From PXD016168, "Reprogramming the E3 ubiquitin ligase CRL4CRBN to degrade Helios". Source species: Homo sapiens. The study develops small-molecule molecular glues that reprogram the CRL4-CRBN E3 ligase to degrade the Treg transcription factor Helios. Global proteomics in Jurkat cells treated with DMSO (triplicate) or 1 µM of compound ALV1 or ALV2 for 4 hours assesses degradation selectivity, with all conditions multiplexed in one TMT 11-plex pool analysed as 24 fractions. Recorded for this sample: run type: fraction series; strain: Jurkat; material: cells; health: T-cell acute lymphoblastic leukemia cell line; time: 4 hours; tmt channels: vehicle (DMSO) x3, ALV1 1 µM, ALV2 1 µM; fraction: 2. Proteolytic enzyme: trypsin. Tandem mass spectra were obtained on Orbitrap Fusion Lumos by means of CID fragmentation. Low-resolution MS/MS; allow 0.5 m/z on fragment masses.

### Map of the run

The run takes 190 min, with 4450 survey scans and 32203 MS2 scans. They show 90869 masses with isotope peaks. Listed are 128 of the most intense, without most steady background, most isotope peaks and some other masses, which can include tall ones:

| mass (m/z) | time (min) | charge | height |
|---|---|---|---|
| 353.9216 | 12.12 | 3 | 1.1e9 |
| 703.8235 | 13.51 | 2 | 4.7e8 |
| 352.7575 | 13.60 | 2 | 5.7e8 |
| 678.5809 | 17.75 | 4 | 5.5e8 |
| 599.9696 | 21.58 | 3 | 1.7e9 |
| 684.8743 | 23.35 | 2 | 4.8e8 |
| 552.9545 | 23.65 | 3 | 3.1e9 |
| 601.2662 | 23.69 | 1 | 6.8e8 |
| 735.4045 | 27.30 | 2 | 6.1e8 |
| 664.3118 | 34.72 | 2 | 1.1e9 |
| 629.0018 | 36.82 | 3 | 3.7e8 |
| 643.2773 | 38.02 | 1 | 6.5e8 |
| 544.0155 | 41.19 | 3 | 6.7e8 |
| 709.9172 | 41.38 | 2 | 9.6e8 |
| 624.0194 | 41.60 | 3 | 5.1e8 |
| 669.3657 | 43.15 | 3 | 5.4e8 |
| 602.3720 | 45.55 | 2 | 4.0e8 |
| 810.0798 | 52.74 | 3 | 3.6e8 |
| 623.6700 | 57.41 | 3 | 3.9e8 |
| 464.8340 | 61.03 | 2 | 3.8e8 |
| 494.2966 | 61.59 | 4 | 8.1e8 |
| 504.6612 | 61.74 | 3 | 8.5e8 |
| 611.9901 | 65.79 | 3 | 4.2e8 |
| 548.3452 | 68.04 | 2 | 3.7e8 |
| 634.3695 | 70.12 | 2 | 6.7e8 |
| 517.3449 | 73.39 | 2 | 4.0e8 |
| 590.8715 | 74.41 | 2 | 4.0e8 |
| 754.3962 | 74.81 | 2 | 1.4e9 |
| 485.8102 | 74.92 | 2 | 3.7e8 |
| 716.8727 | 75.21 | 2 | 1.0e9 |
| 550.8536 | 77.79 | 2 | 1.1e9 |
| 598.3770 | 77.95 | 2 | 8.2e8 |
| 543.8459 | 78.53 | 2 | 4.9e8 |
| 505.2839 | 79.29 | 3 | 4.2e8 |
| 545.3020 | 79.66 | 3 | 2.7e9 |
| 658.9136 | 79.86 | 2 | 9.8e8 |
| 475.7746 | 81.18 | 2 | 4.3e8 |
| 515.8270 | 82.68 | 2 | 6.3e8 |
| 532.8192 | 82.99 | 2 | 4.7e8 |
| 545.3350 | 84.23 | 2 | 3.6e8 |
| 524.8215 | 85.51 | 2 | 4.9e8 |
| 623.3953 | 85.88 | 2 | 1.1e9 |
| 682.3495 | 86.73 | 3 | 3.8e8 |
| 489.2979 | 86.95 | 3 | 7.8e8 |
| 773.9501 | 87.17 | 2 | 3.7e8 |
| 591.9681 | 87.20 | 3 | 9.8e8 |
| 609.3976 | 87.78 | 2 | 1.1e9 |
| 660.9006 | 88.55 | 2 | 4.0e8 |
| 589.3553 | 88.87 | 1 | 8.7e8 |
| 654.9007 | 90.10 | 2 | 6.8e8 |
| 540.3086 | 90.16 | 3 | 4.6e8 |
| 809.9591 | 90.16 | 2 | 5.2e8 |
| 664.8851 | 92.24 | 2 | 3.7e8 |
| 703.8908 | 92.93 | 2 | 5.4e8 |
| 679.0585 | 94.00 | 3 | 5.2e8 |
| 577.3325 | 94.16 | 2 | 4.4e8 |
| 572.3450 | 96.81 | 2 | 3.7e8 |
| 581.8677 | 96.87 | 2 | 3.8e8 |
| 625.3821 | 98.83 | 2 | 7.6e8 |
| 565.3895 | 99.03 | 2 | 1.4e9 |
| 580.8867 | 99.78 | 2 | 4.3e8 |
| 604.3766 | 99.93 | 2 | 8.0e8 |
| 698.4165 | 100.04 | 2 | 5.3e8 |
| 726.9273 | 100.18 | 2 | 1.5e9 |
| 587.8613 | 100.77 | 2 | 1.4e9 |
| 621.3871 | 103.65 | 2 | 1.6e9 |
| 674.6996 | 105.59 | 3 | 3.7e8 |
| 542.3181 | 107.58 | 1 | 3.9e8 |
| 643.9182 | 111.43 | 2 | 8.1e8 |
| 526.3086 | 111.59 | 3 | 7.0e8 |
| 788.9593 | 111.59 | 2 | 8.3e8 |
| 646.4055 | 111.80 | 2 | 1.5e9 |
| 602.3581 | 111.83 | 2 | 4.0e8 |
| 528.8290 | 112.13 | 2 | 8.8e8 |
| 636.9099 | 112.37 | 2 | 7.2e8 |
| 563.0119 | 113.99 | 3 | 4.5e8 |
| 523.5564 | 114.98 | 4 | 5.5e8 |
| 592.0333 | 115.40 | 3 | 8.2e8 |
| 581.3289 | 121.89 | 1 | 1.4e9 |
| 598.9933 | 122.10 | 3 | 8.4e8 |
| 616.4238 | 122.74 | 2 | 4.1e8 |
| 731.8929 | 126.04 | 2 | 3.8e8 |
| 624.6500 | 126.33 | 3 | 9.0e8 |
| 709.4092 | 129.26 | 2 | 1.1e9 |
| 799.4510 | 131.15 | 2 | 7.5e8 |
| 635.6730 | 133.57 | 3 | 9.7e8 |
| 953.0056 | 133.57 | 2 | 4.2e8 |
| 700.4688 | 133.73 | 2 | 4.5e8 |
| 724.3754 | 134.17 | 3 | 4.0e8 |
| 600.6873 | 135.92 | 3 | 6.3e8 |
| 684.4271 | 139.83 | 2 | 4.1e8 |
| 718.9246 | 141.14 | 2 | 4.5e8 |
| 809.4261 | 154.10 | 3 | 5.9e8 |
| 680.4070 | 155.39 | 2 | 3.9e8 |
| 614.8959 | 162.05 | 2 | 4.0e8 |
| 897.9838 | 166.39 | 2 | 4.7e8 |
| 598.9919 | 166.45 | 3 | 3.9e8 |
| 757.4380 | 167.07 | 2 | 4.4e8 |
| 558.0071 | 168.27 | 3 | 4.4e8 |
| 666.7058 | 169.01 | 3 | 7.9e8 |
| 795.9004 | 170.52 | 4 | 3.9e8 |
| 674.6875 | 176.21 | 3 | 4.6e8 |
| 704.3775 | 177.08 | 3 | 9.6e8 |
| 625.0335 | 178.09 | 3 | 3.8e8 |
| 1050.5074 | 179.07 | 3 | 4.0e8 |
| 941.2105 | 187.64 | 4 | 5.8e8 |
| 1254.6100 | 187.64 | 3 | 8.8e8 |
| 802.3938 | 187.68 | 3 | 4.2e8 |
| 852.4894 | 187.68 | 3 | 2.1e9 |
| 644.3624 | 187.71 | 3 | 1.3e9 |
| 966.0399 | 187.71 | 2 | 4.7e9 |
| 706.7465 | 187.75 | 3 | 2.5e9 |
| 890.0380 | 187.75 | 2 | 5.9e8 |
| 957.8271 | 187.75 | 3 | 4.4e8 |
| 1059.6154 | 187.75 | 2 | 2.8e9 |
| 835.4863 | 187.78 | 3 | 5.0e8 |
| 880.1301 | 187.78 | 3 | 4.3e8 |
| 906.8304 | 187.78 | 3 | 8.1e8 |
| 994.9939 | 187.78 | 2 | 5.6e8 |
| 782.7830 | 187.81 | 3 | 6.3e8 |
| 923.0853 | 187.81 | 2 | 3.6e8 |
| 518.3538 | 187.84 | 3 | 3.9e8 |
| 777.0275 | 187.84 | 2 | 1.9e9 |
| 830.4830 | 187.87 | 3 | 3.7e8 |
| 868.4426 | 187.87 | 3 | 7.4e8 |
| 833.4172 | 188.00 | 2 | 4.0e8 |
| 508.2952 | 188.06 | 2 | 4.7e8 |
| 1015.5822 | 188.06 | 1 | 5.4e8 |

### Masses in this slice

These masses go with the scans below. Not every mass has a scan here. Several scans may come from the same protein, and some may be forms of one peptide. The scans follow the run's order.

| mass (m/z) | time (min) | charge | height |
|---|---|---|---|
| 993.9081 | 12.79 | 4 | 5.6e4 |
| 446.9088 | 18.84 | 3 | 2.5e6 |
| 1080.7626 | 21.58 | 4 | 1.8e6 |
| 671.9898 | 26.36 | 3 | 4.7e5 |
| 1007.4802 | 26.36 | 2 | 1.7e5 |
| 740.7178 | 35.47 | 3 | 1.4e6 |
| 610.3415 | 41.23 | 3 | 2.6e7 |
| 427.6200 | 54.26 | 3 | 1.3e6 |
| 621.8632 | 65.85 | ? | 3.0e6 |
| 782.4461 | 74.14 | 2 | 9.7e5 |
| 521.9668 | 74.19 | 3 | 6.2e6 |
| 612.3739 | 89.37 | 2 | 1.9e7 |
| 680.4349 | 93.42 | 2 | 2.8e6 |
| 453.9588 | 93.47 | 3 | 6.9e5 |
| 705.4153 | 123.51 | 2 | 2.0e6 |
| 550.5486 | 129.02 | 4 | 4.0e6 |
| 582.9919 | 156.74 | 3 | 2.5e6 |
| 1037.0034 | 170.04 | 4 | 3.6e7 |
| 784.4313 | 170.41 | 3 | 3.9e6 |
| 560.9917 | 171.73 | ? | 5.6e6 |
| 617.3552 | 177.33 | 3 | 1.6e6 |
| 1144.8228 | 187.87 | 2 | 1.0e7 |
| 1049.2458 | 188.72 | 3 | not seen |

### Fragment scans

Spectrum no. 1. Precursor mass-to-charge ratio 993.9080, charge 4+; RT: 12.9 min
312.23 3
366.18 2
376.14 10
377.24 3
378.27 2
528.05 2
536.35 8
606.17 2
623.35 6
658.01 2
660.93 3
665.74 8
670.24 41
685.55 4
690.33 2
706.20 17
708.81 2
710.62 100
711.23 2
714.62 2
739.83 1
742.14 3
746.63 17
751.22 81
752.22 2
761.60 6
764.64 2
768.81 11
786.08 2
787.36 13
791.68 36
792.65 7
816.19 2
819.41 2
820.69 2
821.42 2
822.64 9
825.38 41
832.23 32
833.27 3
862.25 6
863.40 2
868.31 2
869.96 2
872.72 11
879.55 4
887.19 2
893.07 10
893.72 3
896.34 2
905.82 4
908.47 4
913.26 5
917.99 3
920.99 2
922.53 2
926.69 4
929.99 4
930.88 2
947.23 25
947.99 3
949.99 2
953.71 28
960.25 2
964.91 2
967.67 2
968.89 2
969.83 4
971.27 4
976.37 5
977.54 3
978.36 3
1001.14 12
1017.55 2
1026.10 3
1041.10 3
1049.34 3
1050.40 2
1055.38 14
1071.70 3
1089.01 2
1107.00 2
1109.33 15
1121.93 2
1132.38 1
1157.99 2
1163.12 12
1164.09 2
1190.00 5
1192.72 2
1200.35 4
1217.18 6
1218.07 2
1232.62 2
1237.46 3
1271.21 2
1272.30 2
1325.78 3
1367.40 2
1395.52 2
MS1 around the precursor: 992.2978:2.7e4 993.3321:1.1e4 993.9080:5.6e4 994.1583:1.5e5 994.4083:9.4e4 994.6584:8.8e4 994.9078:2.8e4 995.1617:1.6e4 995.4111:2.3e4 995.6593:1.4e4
What each peak is: -
Peptide: unknown

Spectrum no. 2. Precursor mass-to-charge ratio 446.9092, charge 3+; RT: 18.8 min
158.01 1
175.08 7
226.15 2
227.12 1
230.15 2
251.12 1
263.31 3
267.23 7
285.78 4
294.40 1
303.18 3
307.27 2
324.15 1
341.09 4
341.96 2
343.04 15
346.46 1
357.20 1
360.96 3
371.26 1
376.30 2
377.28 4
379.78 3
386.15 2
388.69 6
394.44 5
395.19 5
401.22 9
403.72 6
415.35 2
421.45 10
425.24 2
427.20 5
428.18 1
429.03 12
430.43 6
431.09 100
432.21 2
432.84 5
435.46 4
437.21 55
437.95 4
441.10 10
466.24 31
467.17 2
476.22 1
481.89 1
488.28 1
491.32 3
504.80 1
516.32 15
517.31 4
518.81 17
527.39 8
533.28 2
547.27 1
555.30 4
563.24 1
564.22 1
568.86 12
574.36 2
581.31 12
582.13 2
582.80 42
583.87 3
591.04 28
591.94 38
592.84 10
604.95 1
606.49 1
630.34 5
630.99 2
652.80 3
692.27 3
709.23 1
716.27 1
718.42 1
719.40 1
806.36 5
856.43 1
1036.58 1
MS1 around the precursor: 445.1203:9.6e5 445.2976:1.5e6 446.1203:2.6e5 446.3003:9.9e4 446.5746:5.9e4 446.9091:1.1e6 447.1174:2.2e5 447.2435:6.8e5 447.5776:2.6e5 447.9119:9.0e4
What each peak is: y1 175.08, y2 303.18, y3 466.24, y4 581.31, y6 806.36, y6²⁺ 403.72, b1 377.28, b2 533.28, b2²⁺ 267.23, b3 630.34, b4²⁺ 379.78, b5²⁺ 437.21, b6²⁺ 518.81, b7²⁺ 582.80, b2-NH3 516.32, b5-NH3²⁺ 429.03, parent-H2O³⁺ 441.10, y3 M+1 467.17, b2-NH3 M+1 517.31, y4 M+1 582.13
Peptide: [TMT6plex]-FRPQDYQR
Confidence: confident, 99%
Other candidates: none

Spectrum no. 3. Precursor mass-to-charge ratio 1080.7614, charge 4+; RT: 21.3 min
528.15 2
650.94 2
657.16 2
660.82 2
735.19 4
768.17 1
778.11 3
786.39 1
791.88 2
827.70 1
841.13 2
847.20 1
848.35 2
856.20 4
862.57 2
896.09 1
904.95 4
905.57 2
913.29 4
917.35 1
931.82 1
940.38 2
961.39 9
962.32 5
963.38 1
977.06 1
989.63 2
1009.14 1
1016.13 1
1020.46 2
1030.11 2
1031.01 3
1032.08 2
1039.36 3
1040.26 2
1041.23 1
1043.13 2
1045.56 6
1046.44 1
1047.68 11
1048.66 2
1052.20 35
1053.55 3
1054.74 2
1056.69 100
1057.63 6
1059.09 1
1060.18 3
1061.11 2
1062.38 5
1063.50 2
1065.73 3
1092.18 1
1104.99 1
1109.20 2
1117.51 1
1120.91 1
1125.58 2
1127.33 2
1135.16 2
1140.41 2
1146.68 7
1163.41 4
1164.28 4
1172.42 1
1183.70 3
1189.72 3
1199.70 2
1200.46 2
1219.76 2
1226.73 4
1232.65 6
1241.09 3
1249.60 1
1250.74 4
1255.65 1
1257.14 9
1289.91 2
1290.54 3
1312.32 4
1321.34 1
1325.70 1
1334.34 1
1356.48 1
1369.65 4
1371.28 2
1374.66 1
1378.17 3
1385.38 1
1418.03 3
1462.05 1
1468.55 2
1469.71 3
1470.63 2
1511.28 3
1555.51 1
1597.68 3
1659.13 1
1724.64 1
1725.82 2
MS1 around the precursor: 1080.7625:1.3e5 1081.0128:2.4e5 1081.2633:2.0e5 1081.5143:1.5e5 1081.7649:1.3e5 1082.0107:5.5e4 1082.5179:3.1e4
What each peak is: y9 961.39, y10 1062.38, y11 1163.41, y17²⁺ 862.57, b16²⁺ 1039.36, b12-H3PO4²⁺ 791.88, b13-H3PO4²⁺ 856.20, b7 or b27-NH3³⁺ 1047.68, parent-H3PO4⁴⁺ 1056.69, y9 M+1 962.32, y10 M+1 1063.50, y11 M+1 1164.28
Peptide: [TMT6plex]-TQSEESRPQS[Phospho]LQQPATSTTETPASPAHTTPQTQSTSGR
Confidence: doubtful, 35%
Other candidates: [TMT6plex]-TQS[Phospho]EESRPQSLQQPATSTTETPASPAHTTPQTQSTSGR (doubtful, 30%); [TMT6plex]-T[Phospho]QSEESRPQSLQQPATSTTETPASPAHTTPQTQSTSGR (doubtful, 10%); [TMT6plex]-TQSEES[Phospho]RPQSLQQPATSTTETPASPAHTTPQTQSTSGR (doubtful, 5%); another sequence or form (doubtful, 20%)
The peaks do not settle the modification site.

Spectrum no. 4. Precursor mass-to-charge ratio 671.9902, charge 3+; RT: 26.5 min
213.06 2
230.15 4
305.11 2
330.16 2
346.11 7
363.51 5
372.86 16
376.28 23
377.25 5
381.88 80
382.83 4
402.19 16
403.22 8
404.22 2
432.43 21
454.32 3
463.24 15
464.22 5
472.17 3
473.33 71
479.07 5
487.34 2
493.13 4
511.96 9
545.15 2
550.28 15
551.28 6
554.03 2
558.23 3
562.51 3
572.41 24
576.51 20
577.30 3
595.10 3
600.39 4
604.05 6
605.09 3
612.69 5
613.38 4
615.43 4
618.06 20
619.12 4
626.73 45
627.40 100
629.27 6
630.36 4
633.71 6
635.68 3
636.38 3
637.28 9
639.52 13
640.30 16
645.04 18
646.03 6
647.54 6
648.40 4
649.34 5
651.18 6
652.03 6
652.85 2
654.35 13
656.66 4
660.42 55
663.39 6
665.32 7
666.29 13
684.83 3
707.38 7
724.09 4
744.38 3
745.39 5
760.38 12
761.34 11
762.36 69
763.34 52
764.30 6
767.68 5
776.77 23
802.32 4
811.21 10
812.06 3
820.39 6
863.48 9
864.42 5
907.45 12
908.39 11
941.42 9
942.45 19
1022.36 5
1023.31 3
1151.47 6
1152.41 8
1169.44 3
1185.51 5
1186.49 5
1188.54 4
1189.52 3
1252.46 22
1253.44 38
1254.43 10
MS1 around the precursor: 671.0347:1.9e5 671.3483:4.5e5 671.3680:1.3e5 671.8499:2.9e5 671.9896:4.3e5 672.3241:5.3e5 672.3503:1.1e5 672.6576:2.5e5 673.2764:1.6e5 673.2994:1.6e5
What each peak is: y1 376.28, y2 463.24, y3 550.28, y4 665.32, y5 762.36, y5²⁺ 381.88, y6 863.48, y6²⁺ 432.43, b3 558.23, b4 629.27, b5 760.38, b6 907.45, b7 1022.36, b7²⁺ 511.96, b8 1151.47, b8²⁺ 576.51, b9 1252.46, b9²⁺ 626.73, b12²⁺ 776.77, y5-H2O 744.38, y5-NH3 745.39, y1 M+1 377.25, y2 M+1 464.22, y3 M+1 551.28, b4 M+1 630.36, y6 M+1 864.42, b7 M+1 1023.31
Peptide: [TMT6plex]-AQEAMM[Oxidation]DETPDSSK[TMT6plex]
Confidence: fairly confident, 95%
Other candidates: none

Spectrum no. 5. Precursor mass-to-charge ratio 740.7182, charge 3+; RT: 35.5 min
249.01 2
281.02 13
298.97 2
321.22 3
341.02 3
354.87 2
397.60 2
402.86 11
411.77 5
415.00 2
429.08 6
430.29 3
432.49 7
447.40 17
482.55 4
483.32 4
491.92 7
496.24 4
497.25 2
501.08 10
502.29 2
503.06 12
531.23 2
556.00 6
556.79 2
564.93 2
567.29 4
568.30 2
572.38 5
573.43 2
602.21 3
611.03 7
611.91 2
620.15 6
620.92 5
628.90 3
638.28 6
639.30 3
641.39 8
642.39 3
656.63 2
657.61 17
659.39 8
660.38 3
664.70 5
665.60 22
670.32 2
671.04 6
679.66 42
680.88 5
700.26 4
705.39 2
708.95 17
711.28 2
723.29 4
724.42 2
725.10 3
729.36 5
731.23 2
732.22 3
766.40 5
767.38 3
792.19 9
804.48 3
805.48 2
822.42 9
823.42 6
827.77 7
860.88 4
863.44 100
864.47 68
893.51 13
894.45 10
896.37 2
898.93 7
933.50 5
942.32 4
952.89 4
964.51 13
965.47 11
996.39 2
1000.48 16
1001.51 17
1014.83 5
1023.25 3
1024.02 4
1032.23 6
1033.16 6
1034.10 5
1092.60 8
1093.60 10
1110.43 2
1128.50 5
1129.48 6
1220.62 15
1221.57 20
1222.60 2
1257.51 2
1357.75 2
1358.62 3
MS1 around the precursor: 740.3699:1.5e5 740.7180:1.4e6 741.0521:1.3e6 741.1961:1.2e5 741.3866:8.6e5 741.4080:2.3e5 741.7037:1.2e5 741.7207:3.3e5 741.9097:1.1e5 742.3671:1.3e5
What each peak is: y4 496.24, y5 567.29, y6 638.28, y7 766.40, y8 863.44, y9 1000.48, y9²⁺ 501.08, y10 1128.50, y10²⁺ 564.93, y11²⁺ 628.90, b4 572.38, b5 659.39, b6 822.42, b7 893.51, b7²⁺ 447.40, b8 964.51, b9 1092.60, b10 1220.62, b11 1357.75, b11²⁺ 679.66, b13²⁺ 792.19, b3-H2O 483.32, b5-H2O 641.39, y5 M+1 568.30, b4 M+1 573.43, y6 M+1 639.30, b5-H2O M+1 642.39, b5 M+1 660.38, y7 M+1 767.38, b6 M+1 823.42, y8 M+1 864.47
Peptide: [TMT6plex]-SLAASYAAQQHPQAAASYR
Confidence: confident, 99%
Other candidates: none

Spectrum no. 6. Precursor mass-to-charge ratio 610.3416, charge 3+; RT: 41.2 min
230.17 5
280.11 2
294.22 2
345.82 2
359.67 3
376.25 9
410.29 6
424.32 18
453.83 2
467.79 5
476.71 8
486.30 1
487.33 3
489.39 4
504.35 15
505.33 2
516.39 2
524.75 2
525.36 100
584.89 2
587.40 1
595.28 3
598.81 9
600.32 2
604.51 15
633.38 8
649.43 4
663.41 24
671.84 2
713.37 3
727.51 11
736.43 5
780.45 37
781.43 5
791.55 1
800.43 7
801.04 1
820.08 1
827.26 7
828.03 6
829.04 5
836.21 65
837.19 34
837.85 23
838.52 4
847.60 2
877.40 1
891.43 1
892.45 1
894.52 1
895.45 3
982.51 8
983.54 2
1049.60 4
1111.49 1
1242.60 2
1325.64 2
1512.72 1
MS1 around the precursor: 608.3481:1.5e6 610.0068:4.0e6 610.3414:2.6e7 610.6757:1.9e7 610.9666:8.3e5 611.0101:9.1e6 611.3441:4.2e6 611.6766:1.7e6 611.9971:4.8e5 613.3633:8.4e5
What each peak is: y1 376.25, y2 504.35, y3 633.38, y4 780.45, y5 895.45, y6 982.51, y8 1242.60, b1 587.40, b1²⁺ 294.22, b2²⁺ 359.67, b3²⁺ 424.32, b4²⁺ 467.79, b5 1049.60, b5²⁺ 525.36, b6²⁺ 598.81, b7 1325.64, b7²⁺ 663.41, b8²⁺ 727.51, y2-NH3 487.33, parent-H2O³⁺ 604.51, y2 M+1 505.33, y4 M+1 781.43, y6 M+1 983.54
Peptide: [TMT6plex]-K[TMT6plex]MESDFEQK[TMT6plex]
Confidence: confident, 99%
Other candidates: none

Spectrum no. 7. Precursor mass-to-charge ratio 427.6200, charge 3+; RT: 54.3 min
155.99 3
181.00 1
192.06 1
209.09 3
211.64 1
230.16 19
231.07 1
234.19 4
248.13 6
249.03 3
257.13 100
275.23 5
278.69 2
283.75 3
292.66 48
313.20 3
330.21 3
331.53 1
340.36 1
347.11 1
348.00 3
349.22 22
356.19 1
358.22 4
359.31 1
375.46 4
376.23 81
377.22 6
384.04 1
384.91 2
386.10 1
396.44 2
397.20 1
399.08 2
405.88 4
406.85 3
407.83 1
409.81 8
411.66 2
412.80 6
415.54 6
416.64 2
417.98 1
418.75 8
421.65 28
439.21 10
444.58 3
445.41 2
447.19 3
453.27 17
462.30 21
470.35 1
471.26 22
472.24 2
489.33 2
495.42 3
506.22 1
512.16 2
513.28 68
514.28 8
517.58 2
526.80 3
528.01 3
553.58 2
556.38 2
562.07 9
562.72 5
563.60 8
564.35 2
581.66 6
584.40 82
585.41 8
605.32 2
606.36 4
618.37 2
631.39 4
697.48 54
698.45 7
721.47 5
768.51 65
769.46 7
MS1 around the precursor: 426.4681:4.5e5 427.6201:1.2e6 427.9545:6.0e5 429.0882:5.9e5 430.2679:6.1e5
What each peak is: y1 376.23, y2 513.28, y2²⁺ 257.13, y5²⁺ 405.88, y6²⁺ 462.30, b2 471.26, b5 768.51, a1 330.21, y3²⁺ or b3²⁺ 292.66, y4²⁺ or b4²⁺ 349.22, b6²⁺ or b2-H2O 453.27, y3 or b3 584.40, y4 or b4 697.48, parent-H2O³⁺ 421.65, y1 M+1 377.22, b2 M+1 472.24, y2 M+1 514.28, b5 M+1 769.46
Peptide: [TMT6plex]-QLLLAHK[TMT6plex]
Confidence: confident, 99%
Other candidates: none

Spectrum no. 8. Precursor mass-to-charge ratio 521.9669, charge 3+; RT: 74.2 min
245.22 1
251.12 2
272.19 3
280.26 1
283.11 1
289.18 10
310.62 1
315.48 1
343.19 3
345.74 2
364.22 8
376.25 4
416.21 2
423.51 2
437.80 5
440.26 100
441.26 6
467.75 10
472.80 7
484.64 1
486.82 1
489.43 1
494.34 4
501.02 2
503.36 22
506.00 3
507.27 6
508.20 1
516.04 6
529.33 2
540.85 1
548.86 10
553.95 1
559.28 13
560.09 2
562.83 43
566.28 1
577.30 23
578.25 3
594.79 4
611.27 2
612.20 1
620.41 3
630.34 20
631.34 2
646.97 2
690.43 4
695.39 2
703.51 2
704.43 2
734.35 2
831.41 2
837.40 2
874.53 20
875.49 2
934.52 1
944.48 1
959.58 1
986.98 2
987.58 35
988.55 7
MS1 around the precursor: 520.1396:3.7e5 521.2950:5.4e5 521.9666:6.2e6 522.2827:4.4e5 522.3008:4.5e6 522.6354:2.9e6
What each peak is: y2 272.19, y4 440.26, y5 577.30, y5²⁺ 289.18, y6 690.43, y8 934.52, y8²⁺ 467.75, y9²⁺ 503.36, b4 630.34, b6 874.53, b6²⁺ 437.80, b7 987.58, b8²⁺ 562.83, b10²⁺ 646.97, b3 or y5-H2O 559.28, y4 M+1 441.26, y5 M+1 578.25, b4 M+1 631.34, b6 M+1 875.49
Peptide: [TMT6plex]-ISEAPFLHPAPR
Confidence: confident, 99%
Other candidates: none

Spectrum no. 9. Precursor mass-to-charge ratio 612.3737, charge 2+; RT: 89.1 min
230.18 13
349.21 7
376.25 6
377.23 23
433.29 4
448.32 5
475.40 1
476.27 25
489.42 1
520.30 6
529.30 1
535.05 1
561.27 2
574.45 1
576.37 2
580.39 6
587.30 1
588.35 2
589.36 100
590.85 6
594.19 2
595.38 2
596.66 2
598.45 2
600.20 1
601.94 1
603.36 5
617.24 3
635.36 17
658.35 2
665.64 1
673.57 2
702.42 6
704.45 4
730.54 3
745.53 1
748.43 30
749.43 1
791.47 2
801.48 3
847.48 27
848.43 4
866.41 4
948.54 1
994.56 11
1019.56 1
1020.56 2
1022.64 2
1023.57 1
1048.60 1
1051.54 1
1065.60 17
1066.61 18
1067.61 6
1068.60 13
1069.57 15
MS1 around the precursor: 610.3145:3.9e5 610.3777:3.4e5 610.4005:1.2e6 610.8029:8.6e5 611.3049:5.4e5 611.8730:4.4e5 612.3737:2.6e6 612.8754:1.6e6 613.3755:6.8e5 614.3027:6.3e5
What each peak is: y1 376.25, y2 433.29, y3 520.30, y4 635.36, y5 748.43, y6 847.48, b1 377.23, b2 476.27, b3 589.36, b4 704.45, b5 791.47, b6 848.43, y4-H2O 617.24, y5-H2O 730.54, a1 349.21, a2 448.32, parent-H2O²⁺ 603.36, y5 M+1 749.43
Peptide: [TMT6plex]-FVIDSGK[TMT6plex]
Confidence: confident, 99%
Other candidates: none

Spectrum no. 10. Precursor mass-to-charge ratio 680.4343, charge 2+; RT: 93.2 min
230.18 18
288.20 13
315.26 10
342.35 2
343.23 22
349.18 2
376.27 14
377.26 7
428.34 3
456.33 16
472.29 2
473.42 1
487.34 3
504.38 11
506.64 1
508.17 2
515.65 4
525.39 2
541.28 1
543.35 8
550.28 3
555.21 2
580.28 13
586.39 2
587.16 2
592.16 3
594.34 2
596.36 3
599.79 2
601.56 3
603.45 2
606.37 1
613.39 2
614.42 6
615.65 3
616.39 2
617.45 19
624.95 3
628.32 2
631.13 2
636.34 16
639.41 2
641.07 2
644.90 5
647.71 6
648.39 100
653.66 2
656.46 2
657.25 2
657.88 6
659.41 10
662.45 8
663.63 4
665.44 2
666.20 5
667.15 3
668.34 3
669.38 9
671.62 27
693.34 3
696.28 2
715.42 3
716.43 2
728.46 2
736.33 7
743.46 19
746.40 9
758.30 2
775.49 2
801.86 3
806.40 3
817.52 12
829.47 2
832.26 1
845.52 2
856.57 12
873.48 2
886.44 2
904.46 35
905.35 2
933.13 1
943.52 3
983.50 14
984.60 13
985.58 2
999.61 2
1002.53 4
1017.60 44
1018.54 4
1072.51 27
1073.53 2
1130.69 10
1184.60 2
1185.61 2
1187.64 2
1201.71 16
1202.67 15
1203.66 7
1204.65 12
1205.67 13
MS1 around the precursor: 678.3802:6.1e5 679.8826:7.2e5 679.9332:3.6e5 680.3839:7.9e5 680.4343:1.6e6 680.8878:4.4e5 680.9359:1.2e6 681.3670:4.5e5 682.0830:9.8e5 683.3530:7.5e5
What each peak is: y1 376.27, y2 504.38, y3 617.45, y4 746.40, y5 817.52, y6 904.46, y7 1017.60, b1 343.23, b2 456.33, b3 543.35, b4 614.42, b5 743.46, b6 856.57, b7 984.60, y2-NH3 487.34, y6-H2O 886.44, y7-H2O 999.61, b4-H2O 596.36, a1 315.26, a2 428.34, a5 715.42, parent-H2O²⁺ 671.62, y6 M+1 905.35, b7 M+1 985.58, y7 M+1 1018.54
Peptide: [TMT6plex]-IISAELQK[TMT6plex]
Confidence: confident, 99%
Other candidates: none

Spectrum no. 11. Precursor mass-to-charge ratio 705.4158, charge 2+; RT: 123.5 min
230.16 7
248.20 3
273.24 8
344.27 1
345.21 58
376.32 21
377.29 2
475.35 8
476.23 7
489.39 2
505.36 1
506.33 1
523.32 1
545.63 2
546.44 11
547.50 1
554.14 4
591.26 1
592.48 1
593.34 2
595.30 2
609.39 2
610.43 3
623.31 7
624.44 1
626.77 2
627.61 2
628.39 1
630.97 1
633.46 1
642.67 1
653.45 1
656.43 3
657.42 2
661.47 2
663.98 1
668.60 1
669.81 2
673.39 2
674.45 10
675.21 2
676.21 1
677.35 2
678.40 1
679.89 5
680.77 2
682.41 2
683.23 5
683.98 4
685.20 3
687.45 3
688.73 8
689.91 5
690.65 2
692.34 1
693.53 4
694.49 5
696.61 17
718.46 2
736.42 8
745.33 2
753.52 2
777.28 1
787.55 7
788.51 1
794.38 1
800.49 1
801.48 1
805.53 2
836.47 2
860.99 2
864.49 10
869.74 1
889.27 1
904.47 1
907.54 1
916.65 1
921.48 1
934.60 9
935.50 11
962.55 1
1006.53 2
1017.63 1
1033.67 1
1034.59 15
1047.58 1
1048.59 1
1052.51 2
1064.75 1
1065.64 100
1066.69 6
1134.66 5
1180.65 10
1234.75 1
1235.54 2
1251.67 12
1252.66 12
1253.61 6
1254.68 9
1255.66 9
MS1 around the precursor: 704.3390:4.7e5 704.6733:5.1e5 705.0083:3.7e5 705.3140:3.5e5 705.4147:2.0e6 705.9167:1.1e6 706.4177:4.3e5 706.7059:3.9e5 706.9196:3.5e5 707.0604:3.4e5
What each peak is: y1 376.32, y2 475.35, y3 546.44, y4 674.45, y5 787.55, y6 934.60, y7 1065.64, b1 345.21, b2 476.23, b3 623.31, b4 736.42, b5 864.49, b6 935.50, b7 1034.59, y4-H2O 656.43, parent-H2O²⁺ 696.61, y1 M+1 377.29, y3 M+1 547.50, b3 M+1 624.44, y5 M+1 788.51, y7 M+1 1066.69
Peptide: [TMT6plex]-N[Deamidated]MFLQAVK[TMT6plex]
Confidence: confident, 98%
Other candidates: none

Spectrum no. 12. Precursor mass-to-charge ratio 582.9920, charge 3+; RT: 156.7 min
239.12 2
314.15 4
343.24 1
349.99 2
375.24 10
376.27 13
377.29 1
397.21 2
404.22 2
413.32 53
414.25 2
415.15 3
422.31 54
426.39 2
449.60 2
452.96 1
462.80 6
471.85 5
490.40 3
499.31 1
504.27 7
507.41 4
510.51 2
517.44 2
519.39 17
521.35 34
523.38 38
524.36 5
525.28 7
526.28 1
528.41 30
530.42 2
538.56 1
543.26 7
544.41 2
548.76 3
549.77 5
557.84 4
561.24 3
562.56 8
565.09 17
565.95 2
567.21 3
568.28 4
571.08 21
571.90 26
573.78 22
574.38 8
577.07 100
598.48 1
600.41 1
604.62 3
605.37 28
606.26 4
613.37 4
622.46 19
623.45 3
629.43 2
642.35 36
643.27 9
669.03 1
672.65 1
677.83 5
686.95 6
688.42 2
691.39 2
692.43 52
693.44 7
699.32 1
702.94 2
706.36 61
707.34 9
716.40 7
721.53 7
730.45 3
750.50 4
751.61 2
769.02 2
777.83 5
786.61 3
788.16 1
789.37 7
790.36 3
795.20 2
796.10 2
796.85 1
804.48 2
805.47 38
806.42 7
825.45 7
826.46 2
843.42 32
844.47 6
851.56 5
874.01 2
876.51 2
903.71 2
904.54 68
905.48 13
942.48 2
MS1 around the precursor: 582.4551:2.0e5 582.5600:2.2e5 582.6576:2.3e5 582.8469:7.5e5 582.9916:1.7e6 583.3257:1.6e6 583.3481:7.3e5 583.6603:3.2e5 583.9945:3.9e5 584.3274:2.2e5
What each peak is: y3 375.24, y4 504.27, y5 605.37, y6 706.36, y7 843.42, y7²⁺ 422.31, y8 942.48, y8²⁺ 471.85, y9²⁺ 528.41, y12²⁺ 702.94, b2 490.40, b4 692.43, b5 805.47, b6 904.54, b7²⁺ 521.35, b8²⁺ 571.90, b9²⁺ 622.46, b10²⁺ 686.95, b11²⁺ 730.45, y9-H2O²⁺ 519.39, parent-H2O³⁺ 577.07, y5 M+1 606.26, b4 M+1 693.44, y6 M+1 707.34, b5 M+1 806.42, y7 M+1 844.47, b6 M+1 905.48
Peptide: [TMT6plex]-LFSDLVHTTESLR
Confidence: confident, 99%
Other candidates: none

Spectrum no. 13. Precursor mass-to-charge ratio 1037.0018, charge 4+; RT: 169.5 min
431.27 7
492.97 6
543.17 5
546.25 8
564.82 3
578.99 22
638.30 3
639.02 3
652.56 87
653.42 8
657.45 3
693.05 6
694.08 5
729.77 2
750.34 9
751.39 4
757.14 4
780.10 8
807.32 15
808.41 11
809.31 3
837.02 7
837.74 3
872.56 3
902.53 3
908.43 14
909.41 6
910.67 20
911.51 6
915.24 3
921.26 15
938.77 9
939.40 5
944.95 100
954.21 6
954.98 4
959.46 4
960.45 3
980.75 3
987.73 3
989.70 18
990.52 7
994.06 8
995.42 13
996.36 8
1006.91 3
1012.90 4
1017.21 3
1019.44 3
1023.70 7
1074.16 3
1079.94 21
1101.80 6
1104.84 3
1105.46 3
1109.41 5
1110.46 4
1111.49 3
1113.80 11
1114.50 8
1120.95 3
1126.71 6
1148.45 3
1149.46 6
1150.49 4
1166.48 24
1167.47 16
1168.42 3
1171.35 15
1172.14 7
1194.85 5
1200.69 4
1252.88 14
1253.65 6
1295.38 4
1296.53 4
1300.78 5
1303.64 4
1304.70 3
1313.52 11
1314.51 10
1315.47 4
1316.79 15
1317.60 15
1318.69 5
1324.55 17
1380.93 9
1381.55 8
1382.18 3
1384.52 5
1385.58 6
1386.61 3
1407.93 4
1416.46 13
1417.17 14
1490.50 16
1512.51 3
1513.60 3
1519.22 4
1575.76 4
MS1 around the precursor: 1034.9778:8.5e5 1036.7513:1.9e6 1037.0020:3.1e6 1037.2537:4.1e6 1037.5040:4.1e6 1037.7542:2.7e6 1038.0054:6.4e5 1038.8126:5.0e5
What each peak is: y4 431.27, y5 546.25, y7 750.34, y8 807.32, y9 908.43, y10 995.42, y11 1109.41, y12 1166.48, y13 1313.52, y14 1384.52, b8²⁺ 578.99, b9 1303.64, b9²⁺ 652.56, b12²⁺ 780.10, b15²⁺ 910.67, b17²⁺ 989.70, b19²⁺ 1113.80, b20²⁺ 1171.35, b21²⁺ 1252.88, b22²⁺ 1316.79, b23²⁺ 1380.93, b24²⁺ 1416.46, y12-H2O 1148.45, y12-NH3 1149.46, b16-H2O²⁺ 944.95, y7 M+1 751.39, y9 M+1 909.41, y10 M+1 996.36, y12-NH3 M+1 1150.49, y12 M+1 1167.47, b9 M+1 1304.70, y13 M+1 1314.51, y14 M+1 1385.58
Peptide: [TMT6plex]-K[TMT6plex]PGAGDTAFPGTGGFSATFDYQQAFGNSTGGFDGQAR selected as M+1
Confidence: leaning, 65%
Other candidates: [TMT6plex]-K[TMT6plex]PGAGDTAFPGTGGFSATFDYQQAFGN[Deamidated]STGGFDGQAR (doubtful, 20%); another sequence or form (doubtful, 15%)

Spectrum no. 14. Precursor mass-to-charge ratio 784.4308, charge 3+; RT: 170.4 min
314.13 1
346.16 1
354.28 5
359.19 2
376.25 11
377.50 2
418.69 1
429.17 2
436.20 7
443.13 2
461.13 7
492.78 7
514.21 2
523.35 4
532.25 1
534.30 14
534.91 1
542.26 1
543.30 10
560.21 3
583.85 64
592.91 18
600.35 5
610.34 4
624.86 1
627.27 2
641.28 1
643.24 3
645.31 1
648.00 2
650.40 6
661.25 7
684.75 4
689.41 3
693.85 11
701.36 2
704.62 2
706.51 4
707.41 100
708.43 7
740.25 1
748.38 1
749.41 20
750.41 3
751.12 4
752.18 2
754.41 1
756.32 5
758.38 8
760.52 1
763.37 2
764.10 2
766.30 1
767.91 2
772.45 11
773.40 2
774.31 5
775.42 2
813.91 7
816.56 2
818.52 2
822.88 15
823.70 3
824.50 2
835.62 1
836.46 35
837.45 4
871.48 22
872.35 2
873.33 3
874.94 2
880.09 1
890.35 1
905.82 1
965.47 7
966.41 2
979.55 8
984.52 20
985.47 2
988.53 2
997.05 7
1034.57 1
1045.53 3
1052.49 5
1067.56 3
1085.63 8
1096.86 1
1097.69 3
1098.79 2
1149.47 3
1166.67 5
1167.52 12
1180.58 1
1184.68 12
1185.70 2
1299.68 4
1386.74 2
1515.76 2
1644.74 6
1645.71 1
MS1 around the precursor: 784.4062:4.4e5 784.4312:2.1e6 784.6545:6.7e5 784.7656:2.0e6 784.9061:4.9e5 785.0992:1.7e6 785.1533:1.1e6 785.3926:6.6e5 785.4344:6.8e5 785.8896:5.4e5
What each peak is: y1 376.25, y2 523.35, y3 610.34, y4 707.41, y4²⁺ 354.28, y5 836.46, y6 965.47, y7 1052.49, y8 1167.52, y17²⁺ 997.05, b4 600.35, b5 701.36, b6 772.45, b8 984.52, b9 1085.63, b9²⁺ 543.30, b10 1184.68, b10²⁺ 592.91, b11 1299.68, b11²⁺ 650.40, b12 1386.74, b12²⁺ 693.85, b13 1515.76, b13²⁺ 758.38, b14 1644.74, b14²⁺ 822.88, y4-H2O 689.41, y5-H2O 818.52, y8-H2O 1149.47, b9-H2O 1067.56, b9-H2O²⁺ 534.30, b10-H2O 1166.67, b10-H2O²⁺ 583.85, b13-H2O²⁺ 749.41, b14-H2O²⁺ 813.91, b17-H2O²⁺ 979.55, b7 or b15²⁺ 871.48, y4 M+1 708.43, b6 M+1 773.40, y5 M+1 837.45, y6 M+1 966.41, b8 M+1 985.47, b10 M+1 1185.70, b14 M+1 1645.71
Peptide: [TMT6plex]-EAGITAVLTVDSEEPSFK[TMT6plex]
Confidence: confident, 99%
Other candidates: none

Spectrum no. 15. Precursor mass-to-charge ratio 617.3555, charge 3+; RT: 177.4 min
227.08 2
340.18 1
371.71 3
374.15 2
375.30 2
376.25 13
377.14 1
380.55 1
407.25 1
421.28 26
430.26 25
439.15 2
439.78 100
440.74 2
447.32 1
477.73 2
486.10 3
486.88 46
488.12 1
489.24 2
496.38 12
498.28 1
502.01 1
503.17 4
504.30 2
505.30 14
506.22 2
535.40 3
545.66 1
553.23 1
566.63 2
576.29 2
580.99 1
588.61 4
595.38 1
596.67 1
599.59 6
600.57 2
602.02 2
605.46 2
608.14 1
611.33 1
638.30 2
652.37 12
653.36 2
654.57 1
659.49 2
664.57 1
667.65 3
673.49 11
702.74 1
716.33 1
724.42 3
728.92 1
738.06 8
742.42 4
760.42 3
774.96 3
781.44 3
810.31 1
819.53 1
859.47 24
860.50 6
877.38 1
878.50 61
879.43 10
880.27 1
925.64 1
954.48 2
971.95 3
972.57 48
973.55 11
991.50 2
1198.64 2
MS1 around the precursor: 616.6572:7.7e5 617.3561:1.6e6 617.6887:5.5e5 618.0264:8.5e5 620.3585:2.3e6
What each peak is: y1 376.25, y2 505.30, y3 652.37, y4 781.44, y5 878.50, y5²⁺ 439.78, y6 991.50, y6²⁺ 496.38, b4 659.49, b5 760.42, b6 859.47, b6²⁺ 430.26, b7 972.57, b7²⁺ 486.88, b8²⁺ 535.40, b10²⁺ 673.49, b11²⁺ 738.06, b5-H2O 742.42, b6-H2O²⁺ 421.28, b7-H2O 954.48, y1 M+1 377.14, y2 M+1 506.22, y3 M+1 653.36, y5 M+1 879.43, b7 M+1 973.55
Peptide: [TMT6plex]-MQLGTVLPEFEK[TMT6plex]
Confidence: confident, 99%
Other candidates: none

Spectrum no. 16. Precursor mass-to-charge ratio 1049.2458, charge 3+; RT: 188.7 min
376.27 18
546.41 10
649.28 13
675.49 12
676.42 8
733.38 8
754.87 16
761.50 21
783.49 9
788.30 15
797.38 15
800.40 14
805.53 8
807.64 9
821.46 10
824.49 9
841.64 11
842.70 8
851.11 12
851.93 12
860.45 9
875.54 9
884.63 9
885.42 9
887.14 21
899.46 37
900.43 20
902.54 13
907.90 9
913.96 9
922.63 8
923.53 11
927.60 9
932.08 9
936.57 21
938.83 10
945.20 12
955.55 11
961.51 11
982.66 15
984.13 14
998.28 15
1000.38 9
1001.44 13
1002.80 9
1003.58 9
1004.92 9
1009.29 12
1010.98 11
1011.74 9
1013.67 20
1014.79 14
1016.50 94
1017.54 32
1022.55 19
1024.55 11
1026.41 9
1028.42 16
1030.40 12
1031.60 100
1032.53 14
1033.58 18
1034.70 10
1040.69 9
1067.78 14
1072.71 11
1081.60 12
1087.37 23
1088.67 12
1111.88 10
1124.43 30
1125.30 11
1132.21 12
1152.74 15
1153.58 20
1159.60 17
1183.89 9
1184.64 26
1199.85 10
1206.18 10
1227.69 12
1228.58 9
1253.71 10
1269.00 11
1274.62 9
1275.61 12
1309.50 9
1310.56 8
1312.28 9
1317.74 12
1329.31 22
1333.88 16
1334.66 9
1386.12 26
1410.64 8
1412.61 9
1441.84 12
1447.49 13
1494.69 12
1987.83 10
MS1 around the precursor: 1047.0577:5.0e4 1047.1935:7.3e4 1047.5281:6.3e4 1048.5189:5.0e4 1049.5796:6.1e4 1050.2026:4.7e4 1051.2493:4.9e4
What each peak is: y1 376.27, y3 546.41, y5 761.50, y7 961.51, y9 1159.60, y10 1274.62, y17²⁺ 1030.40, b8 1184.64, b10 1441.84, b13²⁺ 887.14, b14²⁺ 936.57, b14-H2O²⁺ 927.60, b16-H2O²⁺ 1033.58, b20-H2O²⁺ 1227.69, b5 or y6 860.45
Peptide: [TMT6plex]-YPELQNLPQELFAVDPTTVSQGLK[TMT6plex]
Confidence: fairly confident, 90%
Other candidates: none

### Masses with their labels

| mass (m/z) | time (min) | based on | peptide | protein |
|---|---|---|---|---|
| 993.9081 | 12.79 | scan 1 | not assigned | - |
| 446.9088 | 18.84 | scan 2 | [TMT6plex]-FRPQDYQR | THTPA |
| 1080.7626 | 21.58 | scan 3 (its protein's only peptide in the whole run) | [TMT6plex]-TQSEESRPQS[Phospho]LQQPATSTTETPASPAHTTPQTQSTSGR (only a guess) | ATF2, if the peptide is right (rests on one peptide) |
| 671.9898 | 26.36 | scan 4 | [TMT6plex]-AQEAMM[Oxidation]DETPDSSK[TMT6plex] | KDM5A |
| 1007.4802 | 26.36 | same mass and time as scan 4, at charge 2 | [TMT6plex]-AQEAMM[Oxidation]DETPDSSK[TMT6plex] | KDM5A |
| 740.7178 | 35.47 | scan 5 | [TMT6plex]-SLAASYAAQQHPQAAASYR | RBM14 |
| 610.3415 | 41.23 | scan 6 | [TMT6plex]-K[TMT6plex]MESDFEQK[TMT6plex] | DIAPH1 |
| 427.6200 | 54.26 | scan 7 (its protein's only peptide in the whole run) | [TMT6plex]-QLLLAHK[TMT6plex] | ATF2 (or a close relative) (rests on one peptide) |
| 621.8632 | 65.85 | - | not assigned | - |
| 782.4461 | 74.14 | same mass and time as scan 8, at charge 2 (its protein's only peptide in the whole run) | [TMT6plex]-ISEAPFLHPAPR | TASOR2 (rests on one peptide) |
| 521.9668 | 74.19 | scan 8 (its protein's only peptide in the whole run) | [TMT6plex]-ISEAPFLHPAPR | TASOR2 (rests on one peptide) |
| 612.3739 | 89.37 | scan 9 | [TMT6plex]-FVIDSGK[TMT6plex] | YTHDC2 |
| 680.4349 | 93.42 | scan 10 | [TMT6plex]-IISAELQK[TMT6plex] | KDM5A |
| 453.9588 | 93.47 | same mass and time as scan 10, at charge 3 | [TMT6plex]-IISAELQK[TMT6plex] | KDM5A |
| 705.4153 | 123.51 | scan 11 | [TMT6plex]-N[Deamidated]MFLQAVK[TMT6plex] | DIAPH1 |
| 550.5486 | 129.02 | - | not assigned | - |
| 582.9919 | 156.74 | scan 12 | [TMT6plex]-LFSDLVHTTESLR | CEP135 |
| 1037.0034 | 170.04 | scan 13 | [TMT6plex]-K[TMT6plex]PGAGDTAFPGTGGFSATFDYQQAFGNSTGGFDGQAR selected as M+1 (modification uncertain) | RBM14 |
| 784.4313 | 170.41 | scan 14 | [TMT6plex]-EAGITAVLTVDSEEPSFK[TMT6plex] | DUSP12 |
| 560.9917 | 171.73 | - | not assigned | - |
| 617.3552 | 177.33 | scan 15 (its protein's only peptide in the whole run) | [TMT6plex]-MQLGTVLPEFEK[TMT6plex] | SLC25A16 (rests on one peptide) |
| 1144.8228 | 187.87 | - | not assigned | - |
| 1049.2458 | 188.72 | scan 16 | [TMT6plex]-YPELQNLPQELFAVDPTTVSQGLK[TMT6plex] | DUSP12 |

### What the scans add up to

- Scans 4 and 10: 2 peptides of Lysine-specific demethylase 5A (KDM5A, P29375). These scans cover residues 860-873 and 1295-1302 of its 1690 residues.
- Scans 5 and 13: 2 peptides of RNA-binding protein 14 (RBM14, Q96PK6). These scans cover residues 167-203 and 523-541 of its 669 residues.
- Scans 6 and 11: 2 peptides of Protein diaphanous homolog 1 (DIAPH1, O60610). These scans cover residues 504-512 and 1143-1150 of its 1272 residues.
- Scans 14 and 16: 2 peptides of Dual specificity protein phosphatase 12 (DUSP12, Q9UNI6). These scans cover residues 50-67 and 191-214 of its 340 residues.